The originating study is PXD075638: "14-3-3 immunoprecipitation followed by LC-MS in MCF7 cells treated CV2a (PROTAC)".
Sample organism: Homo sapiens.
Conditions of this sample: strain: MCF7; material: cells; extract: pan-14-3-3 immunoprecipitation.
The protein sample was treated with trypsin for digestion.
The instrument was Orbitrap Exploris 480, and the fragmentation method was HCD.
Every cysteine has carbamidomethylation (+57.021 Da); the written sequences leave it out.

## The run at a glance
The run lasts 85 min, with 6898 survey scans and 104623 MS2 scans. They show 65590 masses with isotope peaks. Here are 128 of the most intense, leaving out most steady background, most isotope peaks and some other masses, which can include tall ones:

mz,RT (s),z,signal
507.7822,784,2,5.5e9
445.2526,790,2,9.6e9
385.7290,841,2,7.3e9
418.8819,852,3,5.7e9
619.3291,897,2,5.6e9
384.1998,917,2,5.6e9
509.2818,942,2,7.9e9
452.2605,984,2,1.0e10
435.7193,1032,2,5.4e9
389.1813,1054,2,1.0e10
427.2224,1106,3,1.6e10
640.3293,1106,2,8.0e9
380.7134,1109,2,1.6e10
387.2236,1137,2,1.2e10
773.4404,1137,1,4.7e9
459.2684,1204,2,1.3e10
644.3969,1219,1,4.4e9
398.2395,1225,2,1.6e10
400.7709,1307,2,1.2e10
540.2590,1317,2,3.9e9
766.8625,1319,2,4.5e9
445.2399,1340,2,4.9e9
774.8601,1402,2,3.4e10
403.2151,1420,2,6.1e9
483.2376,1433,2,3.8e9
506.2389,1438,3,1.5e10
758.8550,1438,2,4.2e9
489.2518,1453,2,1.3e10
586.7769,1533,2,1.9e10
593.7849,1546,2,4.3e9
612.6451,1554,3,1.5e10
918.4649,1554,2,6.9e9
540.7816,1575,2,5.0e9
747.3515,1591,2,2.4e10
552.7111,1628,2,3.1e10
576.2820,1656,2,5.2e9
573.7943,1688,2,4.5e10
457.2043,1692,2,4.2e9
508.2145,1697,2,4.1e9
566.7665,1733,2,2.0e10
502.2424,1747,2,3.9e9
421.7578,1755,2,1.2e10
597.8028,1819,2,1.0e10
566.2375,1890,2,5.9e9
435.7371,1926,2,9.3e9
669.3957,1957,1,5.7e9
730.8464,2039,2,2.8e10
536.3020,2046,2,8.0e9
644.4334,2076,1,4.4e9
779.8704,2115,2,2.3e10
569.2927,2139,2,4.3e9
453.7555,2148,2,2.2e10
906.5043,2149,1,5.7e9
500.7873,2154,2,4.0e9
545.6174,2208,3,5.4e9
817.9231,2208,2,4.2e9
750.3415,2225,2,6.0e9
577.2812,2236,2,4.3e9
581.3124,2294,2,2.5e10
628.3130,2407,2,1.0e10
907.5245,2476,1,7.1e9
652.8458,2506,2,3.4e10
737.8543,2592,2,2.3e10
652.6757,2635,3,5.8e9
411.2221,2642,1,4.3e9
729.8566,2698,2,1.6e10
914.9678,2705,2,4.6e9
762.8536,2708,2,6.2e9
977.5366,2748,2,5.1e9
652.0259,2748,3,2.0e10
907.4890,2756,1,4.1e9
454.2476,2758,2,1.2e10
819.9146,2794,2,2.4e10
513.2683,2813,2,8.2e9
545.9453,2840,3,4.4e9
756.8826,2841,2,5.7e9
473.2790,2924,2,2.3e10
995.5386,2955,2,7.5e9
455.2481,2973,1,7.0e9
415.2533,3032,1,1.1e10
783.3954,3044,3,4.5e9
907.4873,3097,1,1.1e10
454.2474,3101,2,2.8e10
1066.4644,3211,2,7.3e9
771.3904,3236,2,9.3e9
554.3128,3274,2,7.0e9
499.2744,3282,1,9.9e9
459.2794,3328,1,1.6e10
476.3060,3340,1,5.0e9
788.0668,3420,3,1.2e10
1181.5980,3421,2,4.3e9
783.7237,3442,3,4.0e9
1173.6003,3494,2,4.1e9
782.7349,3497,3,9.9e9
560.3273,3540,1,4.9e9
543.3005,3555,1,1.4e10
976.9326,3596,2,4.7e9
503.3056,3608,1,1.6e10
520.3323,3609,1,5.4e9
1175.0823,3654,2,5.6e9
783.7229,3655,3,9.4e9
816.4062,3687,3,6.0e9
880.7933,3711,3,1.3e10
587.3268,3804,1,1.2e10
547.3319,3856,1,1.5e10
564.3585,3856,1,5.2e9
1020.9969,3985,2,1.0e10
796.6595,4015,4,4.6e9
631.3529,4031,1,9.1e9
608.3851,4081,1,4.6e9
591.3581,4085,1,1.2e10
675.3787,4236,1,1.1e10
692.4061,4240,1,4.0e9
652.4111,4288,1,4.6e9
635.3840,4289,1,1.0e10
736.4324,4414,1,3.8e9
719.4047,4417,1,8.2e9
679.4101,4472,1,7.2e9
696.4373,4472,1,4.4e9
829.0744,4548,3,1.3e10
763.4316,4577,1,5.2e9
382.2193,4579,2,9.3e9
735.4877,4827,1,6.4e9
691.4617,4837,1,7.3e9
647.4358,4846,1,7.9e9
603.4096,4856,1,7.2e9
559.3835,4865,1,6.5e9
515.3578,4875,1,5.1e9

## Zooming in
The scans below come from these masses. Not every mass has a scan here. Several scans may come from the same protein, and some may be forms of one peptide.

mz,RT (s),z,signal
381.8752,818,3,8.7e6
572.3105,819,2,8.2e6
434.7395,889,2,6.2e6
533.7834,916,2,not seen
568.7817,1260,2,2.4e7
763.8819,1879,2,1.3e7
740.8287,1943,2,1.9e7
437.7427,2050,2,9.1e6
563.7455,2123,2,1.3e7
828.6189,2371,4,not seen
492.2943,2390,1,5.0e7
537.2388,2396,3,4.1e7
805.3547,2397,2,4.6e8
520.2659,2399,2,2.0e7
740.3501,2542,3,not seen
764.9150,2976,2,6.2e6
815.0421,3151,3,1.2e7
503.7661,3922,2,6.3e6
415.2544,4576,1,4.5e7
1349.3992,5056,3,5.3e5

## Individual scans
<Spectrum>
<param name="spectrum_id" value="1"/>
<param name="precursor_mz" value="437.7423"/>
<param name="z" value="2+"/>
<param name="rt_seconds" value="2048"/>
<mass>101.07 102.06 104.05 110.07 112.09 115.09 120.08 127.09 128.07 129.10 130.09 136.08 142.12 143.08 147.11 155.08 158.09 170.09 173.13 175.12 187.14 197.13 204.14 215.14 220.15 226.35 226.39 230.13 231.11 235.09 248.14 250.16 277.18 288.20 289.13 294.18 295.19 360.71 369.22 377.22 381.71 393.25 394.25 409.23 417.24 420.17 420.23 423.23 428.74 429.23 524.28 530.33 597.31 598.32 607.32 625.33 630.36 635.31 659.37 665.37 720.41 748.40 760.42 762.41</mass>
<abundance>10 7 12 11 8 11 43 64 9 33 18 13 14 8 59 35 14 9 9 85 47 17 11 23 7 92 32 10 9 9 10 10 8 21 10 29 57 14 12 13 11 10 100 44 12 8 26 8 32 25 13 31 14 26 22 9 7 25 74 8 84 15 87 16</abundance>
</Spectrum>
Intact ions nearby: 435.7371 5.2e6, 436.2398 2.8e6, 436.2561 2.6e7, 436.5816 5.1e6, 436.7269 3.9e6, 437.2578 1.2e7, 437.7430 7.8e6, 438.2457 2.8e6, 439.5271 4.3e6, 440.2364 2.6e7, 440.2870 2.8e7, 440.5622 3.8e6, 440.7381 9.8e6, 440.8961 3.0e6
Peptide call: GPLT[Dehydrated]FTTR
Confidence: 85%
From: Myosin-14 (MYH14, Q7Z406)
Assignments: [(175.12, "y1"), (720.41, "y6"), (127.09, "a2"), (409.23, "y7^2+"), (120.08, "F immonium"), (155.08, "b2"), (428.74, "precursor-18^2+"), (294.18, "int PLT[Dehydrated]"), (429.23, "precursor-17^2+"), (607.32, "y5"), (158.09, "y1-17"), (360.71, "y6^2+"), (524.28, "y4"), (377.22, "y3"), (250.16, "b3-18"), (112.09, "R-17 immonium")]

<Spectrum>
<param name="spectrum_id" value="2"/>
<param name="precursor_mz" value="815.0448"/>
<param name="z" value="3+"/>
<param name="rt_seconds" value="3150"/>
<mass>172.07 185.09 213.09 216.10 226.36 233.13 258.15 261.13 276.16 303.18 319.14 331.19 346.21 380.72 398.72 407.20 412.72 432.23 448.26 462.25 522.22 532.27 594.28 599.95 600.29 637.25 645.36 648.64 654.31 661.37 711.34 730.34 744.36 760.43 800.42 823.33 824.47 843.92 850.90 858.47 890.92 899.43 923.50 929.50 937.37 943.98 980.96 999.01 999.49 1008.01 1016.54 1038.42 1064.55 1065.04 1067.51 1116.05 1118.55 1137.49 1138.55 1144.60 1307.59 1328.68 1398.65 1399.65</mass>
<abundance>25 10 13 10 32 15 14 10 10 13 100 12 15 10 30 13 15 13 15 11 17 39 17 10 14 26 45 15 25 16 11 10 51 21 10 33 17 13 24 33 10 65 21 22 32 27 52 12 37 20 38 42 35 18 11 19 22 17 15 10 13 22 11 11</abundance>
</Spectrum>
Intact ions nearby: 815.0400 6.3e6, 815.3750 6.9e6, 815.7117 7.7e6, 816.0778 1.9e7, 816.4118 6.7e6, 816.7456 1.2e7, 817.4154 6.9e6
Peptide call: no peptide assigned

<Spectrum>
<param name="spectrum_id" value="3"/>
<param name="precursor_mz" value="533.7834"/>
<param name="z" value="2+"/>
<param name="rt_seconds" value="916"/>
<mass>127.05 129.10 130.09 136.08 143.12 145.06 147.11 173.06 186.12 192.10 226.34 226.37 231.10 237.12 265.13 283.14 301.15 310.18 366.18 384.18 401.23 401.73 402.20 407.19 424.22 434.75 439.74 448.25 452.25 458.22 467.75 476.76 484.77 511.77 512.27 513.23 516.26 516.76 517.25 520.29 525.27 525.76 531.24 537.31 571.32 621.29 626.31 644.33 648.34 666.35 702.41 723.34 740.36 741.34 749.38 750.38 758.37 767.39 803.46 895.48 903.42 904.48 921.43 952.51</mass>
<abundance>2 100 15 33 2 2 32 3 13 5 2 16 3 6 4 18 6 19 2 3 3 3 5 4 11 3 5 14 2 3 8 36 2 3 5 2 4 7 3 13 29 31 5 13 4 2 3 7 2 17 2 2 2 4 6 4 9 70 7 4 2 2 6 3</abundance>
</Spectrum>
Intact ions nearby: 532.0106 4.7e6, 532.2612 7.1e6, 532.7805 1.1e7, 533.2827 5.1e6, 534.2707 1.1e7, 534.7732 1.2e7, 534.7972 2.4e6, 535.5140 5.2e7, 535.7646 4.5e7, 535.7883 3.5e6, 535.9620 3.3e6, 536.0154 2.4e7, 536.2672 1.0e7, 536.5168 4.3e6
Peptide call: NGKTELNYK
Confidence: 99%
Assignments: [(129.10, "y1-18"), (767.39, "y6"), (476.76, "y8^2+"), (136.08, "Y immonium"), (147.11, "y1"), (525.27, "precursor-17^2+"), (310.18, "y2"), (283.14, "b3-17"), (666.35, "y5"), (130.09, "y1-17"), (448.25, "y7^2+"), (537.31, "y4"), (186.12, "int GK"), (424.22, "y3"), (467.75, "y8-18^2+"), (749.38, "y6-18"), (439.74, "y7-17^2+"), (895.48, "y7"), (407.19, "y3-17"), (626.31, "b6-17"), (458.22, "int TELN"), (952.51, "y8"), (231.10, "int TE"), (384.18, "b4-17"), (740.36, "b7-17"), (648.34, "y5-18"), (513.23, "b5-17"), (903.42, "b8-17")]

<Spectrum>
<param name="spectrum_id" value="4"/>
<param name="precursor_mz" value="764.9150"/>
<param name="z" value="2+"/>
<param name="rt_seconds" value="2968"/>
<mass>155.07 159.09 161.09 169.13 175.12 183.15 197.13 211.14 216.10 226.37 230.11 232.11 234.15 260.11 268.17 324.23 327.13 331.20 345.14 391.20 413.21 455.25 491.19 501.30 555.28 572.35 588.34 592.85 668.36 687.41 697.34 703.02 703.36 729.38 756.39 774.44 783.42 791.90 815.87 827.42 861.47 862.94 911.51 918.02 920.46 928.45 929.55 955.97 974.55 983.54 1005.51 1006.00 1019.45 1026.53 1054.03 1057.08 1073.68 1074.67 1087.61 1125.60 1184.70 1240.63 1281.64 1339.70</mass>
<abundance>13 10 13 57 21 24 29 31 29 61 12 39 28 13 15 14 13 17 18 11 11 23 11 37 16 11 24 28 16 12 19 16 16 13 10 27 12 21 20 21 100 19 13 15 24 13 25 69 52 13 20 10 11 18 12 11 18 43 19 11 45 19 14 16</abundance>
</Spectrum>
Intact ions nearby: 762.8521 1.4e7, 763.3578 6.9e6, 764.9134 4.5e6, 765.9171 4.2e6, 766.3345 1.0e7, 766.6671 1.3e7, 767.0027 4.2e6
Peptide call: AASDPLLSSVSPAVSK
Confidence: 99%
From: Transcription factor E3 (TFE3, P19532)
Assignments: [(861.47, "y9"), (974.55, "y10"), (1184.70, "y12"), (501.30, "y5"), (592.85, "y12^2+"), (234.15, "y2"), (774.44, "y8"), (588.34, "y6"), (345.14, "b4"), (668.36, "b7"), (555.28, "b6"), (268.17, "int PAV"), (324.23, "int PLL"), (327.13, "b4-18"), (687.41, "y7"), (230.11, "b3"), (413.21, "int SDPL"), (756.39, "precursor-17^2+")]

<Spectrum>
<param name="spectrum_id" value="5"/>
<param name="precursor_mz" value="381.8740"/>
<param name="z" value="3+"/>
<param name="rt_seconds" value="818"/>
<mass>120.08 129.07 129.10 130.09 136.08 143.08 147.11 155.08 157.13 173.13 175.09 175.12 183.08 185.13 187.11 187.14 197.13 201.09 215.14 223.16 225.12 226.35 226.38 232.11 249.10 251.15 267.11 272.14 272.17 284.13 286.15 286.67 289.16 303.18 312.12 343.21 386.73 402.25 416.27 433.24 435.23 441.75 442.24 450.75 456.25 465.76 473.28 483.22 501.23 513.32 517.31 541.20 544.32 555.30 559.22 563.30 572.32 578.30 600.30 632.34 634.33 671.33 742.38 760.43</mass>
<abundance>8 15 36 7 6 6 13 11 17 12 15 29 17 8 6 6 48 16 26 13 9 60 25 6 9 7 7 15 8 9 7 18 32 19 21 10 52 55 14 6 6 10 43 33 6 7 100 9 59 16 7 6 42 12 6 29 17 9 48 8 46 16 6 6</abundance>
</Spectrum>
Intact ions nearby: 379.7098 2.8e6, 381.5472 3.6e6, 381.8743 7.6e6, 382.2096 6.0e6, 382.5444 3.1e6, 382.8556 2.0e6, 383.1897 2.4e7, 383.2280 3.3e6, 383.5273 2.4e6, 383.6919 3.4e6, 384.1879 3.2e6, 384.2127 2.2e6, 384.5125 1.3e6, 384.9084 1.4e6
Peptide call: KAEGDVAALNR
Confidence: 99%
From: Tropomyosin alpha-4 chain (TPM4, P67936)
Assignments: [(473.28, "y4"), (501.23, "b5"), (402.25, "y3"), (600.30, "b6"), (544.32, "y5"), (289.16, "y2"), (175.12, "y1"), (671.33, "b7"), (272.14, "y2-17"), (483.22, "b5-18"), (742.38, "b8")]

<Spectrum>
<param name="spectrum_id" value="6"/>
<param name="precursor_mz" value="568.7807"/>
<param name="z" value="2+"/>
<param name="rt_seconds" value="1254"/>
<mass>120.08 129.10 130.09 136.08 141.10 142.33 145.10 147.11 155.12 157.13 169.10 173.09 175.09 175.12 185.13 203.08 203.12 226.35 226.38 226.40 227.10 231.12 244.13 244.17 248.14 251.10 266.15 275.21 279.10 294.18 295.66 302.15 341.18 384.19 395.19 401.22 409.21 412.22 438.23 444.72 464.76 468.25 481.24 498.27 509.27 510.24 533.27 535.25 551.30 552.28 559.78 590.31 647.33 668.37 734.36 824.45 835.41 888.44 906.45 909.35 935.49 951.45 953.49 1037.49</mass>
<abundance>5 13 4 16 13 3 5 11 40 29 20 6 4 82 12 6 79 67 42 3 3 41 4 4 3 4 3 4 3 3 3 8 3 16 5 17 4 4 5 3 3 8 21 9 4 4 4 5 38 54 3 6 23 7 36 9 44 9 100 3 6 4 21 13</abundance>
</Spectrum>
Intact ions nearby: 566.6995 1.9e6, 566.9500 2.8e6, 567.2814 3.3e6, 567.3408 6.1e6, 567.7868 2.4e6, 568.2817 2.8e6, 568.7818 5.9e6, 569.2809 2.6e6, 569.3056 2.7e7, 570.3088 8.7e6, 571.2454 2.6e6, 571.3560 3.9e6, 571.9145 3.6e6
Peptide call: VMATSGCAAIR
Confidence: 99%
From: CLIP-associating protein 2 (CLASP2, O75122)
Assignments: [(906.45, "y9"), (175.12, "y1"), (203.12, "a2"), (835.41, "y8"), (231.12, "b2"), (734.36, "y7"), (157.13, "int AI-28"), (647.33, "y6"), (1037.49, "y10"), (185.13, "int AI"), (888.44, "y9-18"), (302.15, "b3"), (173.09, "int AT"), (590.31, "y5"), (203.08, "int MA"), (145.10, "int AT-28"), (409.21, "y8-18^2+"), (510.24, "y10-18^2+"), (175.09, "int MA-28"), (295.66, "y5^2+"), (559.78, "precursor-18^2+"), (444.72, "y9-18^2+")]

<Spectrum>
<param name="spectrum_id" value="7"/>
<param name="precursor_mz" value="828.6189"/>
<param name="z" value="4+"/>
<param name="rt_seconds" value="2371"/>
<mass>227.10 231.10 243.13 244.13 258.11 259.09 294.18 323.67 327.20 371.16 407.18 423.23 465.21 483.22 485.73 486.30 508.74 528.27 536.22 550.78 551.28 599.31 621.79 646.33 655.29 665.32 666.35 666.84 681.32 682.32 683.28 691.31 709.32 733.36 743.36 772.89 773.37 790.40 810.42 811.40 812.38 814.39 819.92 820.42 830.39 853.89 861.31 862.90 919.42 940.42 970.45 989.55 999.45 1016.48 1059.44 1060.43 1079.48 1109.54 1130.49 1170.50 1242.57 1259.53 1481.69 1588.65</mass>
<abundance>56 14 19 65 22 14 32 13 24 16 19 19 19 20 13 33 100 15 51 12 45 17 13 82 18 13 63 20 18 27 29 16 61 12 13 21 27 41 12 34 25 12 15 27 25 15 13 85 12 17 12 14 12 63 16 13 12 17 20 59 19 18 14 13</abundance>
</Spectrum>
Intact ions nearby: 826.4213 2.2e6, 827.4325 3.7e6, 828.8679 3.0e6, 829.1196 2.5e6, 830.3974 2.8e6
Peptide call: LEEGVASDEEAEEAQPGSGPSPEPEGSPPAHPQ
Confidence: 90%
From: Myosin-14 (MYH14, Q7Z406)
Assignments: [(508.74, "y10^2+"), (862.90, "y18^2+"), (646.33, "y6"), (244.13, "y2"), (1016.48, "y10"), (227.10, "y2-17"), (790.40, "y8"), (773.37, "y8-17"), (1130.49, "b11"), (483.22, "int PGSGPS"), (243.13, "b2"), (1242.57, "y12"), (1259.53, "b12"), (599.31, "b6"), (1059.44, "b10"), (371.16, "int PEGS"), (853.89, "y18-18^2+"), (528.27, "b5"), (259.09, "int EE"), (231.10, "int EE-28"), (323.67, "y6^2+"), (621.79, "y12^2+"), (665.32, "y13^2+"), (999.45, "y10-17"), (919.42, "y9"), (733.36, "y7")]

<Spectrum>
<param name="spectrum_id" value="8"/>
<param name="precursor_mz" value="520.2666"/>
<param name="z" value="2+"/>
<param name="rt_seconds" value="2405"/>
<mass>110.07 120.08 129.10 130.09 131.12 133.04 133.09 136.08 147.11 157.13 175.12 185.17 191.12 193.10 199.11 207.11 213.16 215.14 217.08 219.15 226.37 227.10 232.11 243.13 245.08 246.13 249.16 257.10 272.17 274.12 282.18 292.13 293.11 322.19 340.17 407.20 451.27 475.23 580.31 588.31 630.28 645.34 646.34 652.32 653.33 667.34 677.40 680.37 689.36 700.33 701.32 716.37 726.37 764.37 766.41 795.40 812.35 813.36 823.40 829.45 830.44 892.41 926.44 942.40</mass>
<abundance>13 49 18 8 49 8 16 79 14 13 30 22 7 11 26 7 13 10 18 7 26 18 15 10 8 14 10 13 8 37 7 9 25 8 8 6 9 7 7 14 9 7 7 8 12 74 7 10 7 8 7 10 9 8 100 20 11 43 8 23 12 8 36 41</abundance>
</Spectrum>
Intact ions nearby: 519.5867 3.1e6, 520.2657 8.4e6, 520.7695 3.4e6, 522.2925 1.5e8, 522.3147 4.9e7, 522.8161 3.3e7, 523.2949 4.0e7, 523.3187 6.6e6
Peptide call: LCVSEIYR
Confidence: 99%
From: Insulin-like growth factor 1 receptor (IGF1R, P08069)
Assignments: [(766.41, "y6"), (136.08, "Y immonium"), (667.34, "y5"), (274.12, "b2"), (926.44, "y7"), (175.12, "y1"), (246.13, "a2"), (451.27, "y3"), (133.04, "C(cam) immonium"), (580.31, "y4")]

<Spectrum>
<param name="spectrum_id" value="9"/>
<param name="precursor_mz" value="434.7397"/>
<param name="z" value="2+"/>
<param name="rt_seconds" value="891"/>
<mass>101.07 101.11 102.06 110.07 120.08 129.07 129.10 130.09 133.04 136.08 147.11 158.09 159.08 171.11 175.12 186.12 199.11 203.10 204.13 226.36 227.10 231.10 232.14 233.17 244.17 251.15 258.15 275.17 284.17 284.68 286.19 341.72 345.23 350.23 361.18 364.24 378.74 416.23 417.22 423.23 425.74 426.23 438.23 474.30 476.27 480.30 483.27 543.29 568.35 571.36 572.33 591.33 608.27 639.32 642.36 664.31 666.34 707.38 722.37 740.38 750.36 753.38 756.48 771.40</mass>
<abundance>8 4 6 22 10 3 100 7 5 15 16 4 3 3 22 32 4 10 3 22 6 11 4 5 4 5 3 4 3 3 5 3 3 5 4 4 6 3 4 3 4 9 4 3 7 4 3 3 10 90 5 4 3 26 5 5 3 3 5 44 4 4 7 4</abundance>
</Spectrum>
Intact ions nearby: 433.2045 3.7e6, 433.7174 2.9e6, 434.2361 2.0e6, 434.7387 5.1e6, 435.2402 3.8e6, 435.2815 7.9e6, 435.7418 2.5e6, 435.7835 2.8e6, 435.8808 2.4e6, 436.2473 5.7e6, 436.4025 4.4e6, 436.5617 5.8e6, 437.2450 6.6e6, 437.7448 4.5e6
Peptide call: KTYMGLR
Confidence: 99%
From: CLIP-associating protein 2 (CLASP2, O75122)
Assignments: [(740.38, "y6"), (639.32, "y5"), (175.12, "y1"), (136.08, "Y immonium"), (426.23, "precursor-17^2+"), (476.27, "y4"), (722.37, "y6-18"), (425.74, "precursor-18^2+"), (158.09, "y1-17"), (101.11, "a1"), (345.23, "y3")]

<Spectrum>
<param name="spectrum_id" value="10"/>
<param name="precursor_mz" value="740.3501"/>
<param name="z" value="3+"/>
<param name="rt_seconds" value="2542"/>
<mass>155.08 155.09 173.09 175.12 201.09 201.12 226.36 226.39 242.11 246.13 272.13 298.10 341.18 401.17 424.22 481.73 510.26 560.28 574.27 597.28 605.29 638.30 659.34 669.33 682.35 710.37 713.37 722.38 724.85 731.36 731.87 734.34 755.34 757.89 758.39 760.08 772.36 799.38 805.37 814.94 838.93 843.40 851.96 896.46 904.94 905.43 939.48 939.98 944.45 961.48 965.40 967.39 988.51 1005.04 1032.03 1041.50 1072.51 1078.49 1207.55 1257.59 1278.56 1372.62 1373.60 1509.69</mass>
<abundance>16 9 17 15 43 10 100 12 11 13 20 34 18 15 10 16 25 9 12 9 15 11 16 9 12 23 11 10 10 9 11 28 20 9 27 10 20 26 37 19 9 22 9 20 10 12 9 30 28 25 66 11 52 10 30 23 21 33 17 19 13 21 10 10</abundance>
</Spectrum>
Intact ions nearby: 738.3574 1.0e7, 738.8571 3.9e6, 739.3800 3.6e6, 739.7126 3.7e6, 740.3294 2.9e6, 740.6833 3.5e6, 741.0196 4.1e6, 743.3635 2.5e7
Peptide call: HCISVIHDGQQTAFDFTSR
Confidence: 99%
From: LLGL scribble cell polarity complex component 2 (LLGL2, Q6P1M3)
Assignments: [(298.10, "b2"), (734.34, "precursor-18^3+"), (944.45, "y8"), (961.48, "y17^2+"), (510.26, "y4"), (1041.50, "y18^2+"), (710.37, "b6"), (843.40, "y7"), (1372.62, "y12"), (1072.51, "y9"), (755.34, "y13^2+"), (772.36, "y6"), (1257.59, "y11"), (481.73, "b8^2+"), (175.12, "y1"), (905.43, "y16^2+ 13C"), (574.27, "b10^2+"), (638.30, "b11^2+"), (424.22, "b7^2+"), (904.94, "y16^2+"), (1509.69, "y13"), (597.28, "b5")]

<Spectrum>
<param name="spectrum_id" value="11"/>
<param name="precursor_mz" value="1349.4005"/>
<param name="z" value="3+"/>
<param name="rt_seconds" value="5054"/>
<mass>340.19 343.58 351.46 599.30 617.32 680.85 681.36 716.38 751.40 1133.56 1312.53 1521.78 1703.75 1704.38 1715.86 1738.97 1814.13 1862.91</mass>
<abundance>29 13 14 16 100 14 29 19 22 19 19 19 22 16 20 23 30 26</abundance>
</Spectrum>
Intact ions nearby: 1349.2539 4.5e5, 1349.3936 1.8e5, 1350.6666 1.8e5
Peptide call: not identified

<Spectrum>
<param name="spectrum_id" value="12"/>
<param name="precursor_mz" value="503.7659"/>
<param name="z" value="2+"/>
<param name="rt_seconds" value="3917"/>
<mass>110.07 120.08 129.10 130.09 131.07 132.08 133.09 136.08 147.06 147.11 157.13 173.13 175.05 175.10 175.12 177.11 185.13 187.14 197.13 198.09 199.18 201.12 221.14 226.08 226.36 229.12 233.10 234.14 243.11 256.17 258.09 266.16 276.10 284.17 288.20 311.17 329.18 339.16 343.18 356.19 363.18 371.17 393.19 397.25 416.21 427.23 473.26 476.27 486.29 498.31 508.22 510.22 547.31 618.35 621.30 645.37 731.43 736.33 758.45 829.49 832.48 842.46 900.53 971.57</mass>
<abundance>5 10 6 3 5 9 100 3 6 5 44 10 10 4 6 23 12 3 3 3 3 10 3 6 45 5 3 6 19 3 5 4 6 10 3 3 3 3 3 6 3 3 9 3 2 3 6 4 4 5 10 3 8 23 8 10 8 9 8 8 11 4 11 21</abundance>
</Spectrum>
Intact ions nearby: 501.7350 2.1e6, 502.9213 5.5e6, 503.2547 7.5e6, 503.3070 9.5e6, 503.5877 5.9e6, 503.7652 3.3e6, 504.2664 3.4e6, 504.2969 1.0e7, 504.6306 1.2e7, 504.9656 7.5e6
Peptide call: [Carbamyl]-MTIAALESK
Confidence: 90%
From: Myosin-14 (MYH14, Q7Z406)
Assignments: [(618.35, "y6"), (832.48, "y8"), (175.05, "b1"), (731.43, "y7"), (547.31, "y5"), (147.06, "a1"), (276.10, "b2"), (234.14, "y2"), (129.10, "y1-18"), (147.11, "y1"), (258.09, "b2-18"), (476.27, "y4"), (371.17, "b3-18"), (130.09, "y1-17"), (363.18, "y3")]

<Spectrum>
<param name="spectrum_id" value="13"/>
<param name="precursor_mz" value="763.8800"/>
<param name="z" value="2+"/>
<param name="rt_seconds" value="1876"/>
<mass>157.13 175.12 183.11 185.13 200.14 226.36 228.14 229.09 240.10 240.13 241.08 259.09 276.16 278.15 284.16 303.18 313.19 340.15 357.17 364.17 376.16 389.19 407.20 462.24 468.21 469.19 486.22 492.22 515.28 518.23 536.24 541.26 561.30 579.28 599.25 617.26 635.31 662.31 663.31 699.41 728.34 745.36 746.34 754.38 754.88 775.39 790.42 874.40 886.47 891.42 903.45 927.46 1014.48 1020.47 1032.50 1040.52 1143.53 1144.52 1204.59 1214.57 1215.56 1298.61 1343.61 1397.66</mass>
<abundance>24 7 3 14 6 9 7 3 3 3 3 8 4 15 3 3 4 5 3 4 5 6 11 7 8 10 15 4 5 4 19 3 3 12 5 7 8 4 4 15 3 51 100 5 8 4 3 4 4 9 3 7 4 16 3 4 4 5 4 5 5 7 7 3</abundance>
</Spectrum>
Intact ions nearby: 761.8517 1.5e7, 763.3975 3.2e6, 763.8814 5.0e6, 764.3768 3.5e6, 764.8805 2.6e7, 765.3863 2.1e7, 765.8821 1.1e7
Peptide call: LAQAE[Dehydrated]EQLEQETR
Confidence: 70%
Alternatives: LAQAEE[Dehydrated]QLEQETR, 5%
These differ only in where the modification sits.
From: Myosin-14 (MYH14, Q7Z406), if the peptide is right
Assignments for the leading candidate: [(157.13, "a2"), (185.13, "b2"), (754.88, "precursor-18^2+"), (175.12, "y1"), (1214.57, "y10"), (662.31, "y5"), (1143.53, "y9"), (663.31, "y11-17^2+"), (313.19, "b3"), (276.16, "y2"), (775.39, "y6"), (1014.48, "y8-18"), (903.45, "y7"), (1032.50, "y8")]

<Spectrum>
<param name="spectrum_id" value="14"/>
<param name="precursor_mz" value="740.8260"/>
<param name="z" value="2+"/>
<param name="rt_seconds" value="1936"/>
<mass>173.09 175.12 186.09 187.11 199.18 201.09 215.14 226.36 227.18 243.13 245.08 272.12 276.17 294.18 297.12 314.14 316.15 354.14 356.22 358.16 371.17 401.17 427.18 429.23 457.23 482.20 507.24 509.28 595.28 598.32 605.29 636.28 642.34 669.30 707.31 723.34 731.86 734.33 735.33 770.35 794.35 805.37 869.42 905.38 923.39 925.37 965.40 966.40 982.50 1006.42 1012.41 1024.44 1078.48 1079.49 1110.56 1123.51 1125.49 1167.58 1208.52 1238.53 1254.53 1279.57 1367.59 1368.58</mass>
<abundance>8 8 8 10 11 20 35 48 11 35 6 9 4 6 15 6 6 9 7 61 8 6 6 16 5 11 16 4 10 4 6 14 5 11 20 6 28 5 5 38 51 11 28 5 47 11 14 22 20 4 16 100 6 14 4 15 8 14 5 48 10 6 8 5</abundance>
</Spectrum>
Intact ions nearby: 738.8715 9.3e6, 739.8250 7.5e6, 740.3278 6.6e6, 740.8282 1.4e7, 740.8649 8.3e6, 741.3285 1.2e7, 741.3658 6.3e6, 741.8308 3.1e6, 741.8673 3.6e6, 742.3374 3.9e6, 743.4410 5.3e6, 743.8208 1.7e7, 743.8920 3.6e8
Peptide call: LEDVTESAESMNR
Confidence: 90%
From: Myosin-14 (MYH14, Q7Z406)
Assignments: [(1024.44, "y9"), (358.16, "b3"), (794.35, "y7"), (1238.53, "y11"), (923.39, "y8"), (243.13, "b2"), (215.14, "a2"), (201.09, "int AE"), (707.31, "y6"), (507.24, "y4"), (429.23, "a4"), (1123.51, "y10"), (636.28, "y5"), (175.12, "y1"), (173.09, "int AE-28"), (245.08, "int ED"), (316.15, "int DVT"), (905.38, "y8-18"), (457.23, "b4"), (1006.42, "y9-18")]

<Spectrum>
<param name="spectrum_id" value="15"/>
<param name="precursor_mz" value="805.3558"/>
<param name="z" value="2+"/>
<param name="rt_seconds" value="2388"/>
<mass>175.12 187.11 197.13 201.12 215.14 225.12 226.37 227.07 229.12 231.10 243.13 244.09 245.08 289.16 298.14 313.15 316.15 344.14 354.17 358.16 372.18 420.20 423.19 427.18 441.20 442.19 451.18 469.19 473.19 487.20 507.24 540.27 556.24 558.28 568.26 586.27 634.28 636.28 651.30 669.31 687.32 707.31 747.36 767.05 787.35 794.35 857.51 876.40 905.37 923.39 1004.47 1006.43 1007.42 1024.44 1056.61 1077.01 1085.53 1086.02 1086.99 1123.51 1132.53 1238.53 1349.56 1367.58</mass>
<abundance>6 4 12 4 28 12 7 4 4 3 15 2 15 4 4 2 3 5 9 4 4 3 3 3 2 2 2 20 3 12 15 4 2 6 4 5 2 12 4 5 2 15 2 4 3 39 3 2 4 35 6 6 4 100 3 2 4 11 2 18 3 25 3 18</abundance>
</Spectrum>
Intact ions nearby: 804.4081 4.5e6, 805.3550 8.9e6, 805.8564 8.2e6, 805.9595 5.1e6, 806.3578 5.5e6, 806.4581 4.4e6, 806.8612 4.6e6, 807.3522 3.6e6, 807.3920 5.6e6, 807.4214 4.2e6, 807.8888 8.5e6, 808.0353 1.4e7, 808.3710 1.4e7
Compared with scan 14, the neutral mass is about 129.06 Da heavier. Recurring here: that scan's y4, y5, y6, y7, y8, y9, y10 and y11.
Peptide call: ELEDVTESAESMNR
Confidence: 99%
From: Myosin-14 (MYH14, Q7Z406)
Assignments: [(1024.44, "y9"), (794.35, "y7"), (923.39, "y8"), (215.14, "a2"), (1238.53, "y11"), (469.19, "b4-18"), (1367.58, "y12"), (1123.51, "y10"), (243.13, "b2"), (245.08, "int ED"), (707.31, "y6"), (507.24, "y4"), (225.12, "b2-18"), (487.20, "b4"), (636.28, "y5"), (354.17, "b3-18"), (558.28, "a5"), (1006.43, "y9-18"), (175.12, "y1"), (586.27, "b5"), (669.31, "b6-18"), (344.14, "int EDV"), (358.16, "int LED"), (289.16, "y2"), (201.12, "int VT"), (568.26, "b5-18"), (227.07, "int ED-18"), (1007.42, "y9-17"), (905.37, "y8-18"), (372.18, "b3"), (298.14, "int DVT-18"), (420.20, "y3"), (316.15, "int DVT"), (1349.56, "y12-18"), (231.10, "int TE"), (687.32, "b6")]

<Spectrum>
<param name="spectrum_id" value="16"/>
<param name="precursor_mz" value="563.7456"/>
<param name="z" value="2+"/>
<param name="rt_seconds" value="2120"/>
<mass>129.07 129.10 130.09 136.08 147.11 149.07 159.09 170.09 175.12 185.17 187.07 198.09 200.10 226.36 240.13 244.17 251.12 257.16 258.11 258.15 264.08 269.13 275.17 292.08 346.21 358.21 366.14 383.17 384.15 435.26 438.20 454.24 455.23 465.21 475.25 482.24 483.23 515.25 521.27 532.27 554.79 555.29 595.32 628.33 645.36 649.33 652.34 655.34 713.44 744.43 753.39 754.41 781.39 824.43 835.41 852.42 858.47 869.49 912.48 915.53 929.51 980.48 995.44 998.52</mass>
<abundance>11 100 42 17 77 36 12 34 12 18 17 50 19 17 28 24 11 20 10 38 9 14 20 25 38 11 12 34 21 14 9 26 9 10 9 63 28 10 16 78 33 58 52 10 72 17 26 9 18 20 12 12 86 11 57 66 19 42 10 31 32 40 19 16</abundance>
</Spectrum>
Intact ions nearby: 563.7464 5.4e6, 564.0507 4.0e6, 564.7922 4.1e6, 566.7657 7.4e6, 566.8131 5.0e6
Peptide call: MCWQYNPK
Confidence: 99%
From: Insulin-like growth factor 1 receptor (IGF1R, P08069)
Assignments: [(129.10, "y1-18"), (147.11, "y1"), (835.41, "y6"), (130.09, "y1-17"), (292.08, "b2"), (244.17, "y2"), (995.44, "y7"), (649.33, "y5"), (136.08, "Y immonium"), (521.27, "y4"), (159.09, "W immonium"), (358.21, "y3"), (264.08, "a2")]

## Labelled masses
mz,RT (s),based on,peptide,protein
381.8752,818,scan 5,KAEGDVAALNR,TPM4
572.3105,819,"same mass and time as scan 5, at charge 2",KAEGDVAALNR,TPM4
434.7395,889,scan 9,KTYMGLR,CLASP2
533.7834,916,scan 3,NGKTELNYK,-
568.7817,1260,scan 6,VMATSGCAAIR,CLASP2
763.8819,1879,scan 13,LAQAE[Dehydrated]EQLEQETR (uncertain),"MYH14, if the peptide is right"
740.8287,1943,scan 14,LEDVTESAESMNR,MYH14
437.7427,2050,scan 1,GPLT[Dehydrated]FTTR,MYH14
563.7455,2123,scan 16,MCWQYNPK,IGF1R
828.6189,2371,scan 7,LEEGVASDEEAEEAQPGSGPSPEPEGSPPAHPQ,MYH14
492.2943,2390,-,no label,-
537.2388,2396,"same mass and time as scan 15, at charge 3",ELEDVTESAESMNR,MYH14
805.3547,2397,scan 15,ELEDVTESAESMNR,MYH14
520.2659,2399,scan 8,LCVSEIYR,IGF1R
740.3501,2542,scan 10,HCISVIHDGQQTAFDFTSR,LLGL2
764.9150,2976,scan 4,AASDPLLSSVSPAVSK,TFE3
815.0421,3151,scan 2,no label,-
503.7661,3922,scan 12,[Carbamyl]-MTIAALESK,MYH14
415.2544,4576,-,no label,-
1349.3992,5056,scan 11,no label,-

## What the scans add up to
- Scans 1, 7, 12, 14 and 15: 5 peptides of Myosin-14 (MYH14, Q7Z406). These scans cover residues 1831-1839, 1923-1936, 1948-1955 and 1963-1995 of its 1995 residues. Scan 13 may belong here too.
- Scans 6 and 9: 2 peptides of CLIP-associating protein 2 (CLASP2, O75122). These scans cover residues 192-202 and 276-282 of its 1294 residues.
- Scans 8 and 16: 2 peptides of Insulin-like growth factor 1 receptor (IGF1R, P08069). These scans cover residues 454-461 and 1247-1254 of its 1367 residues.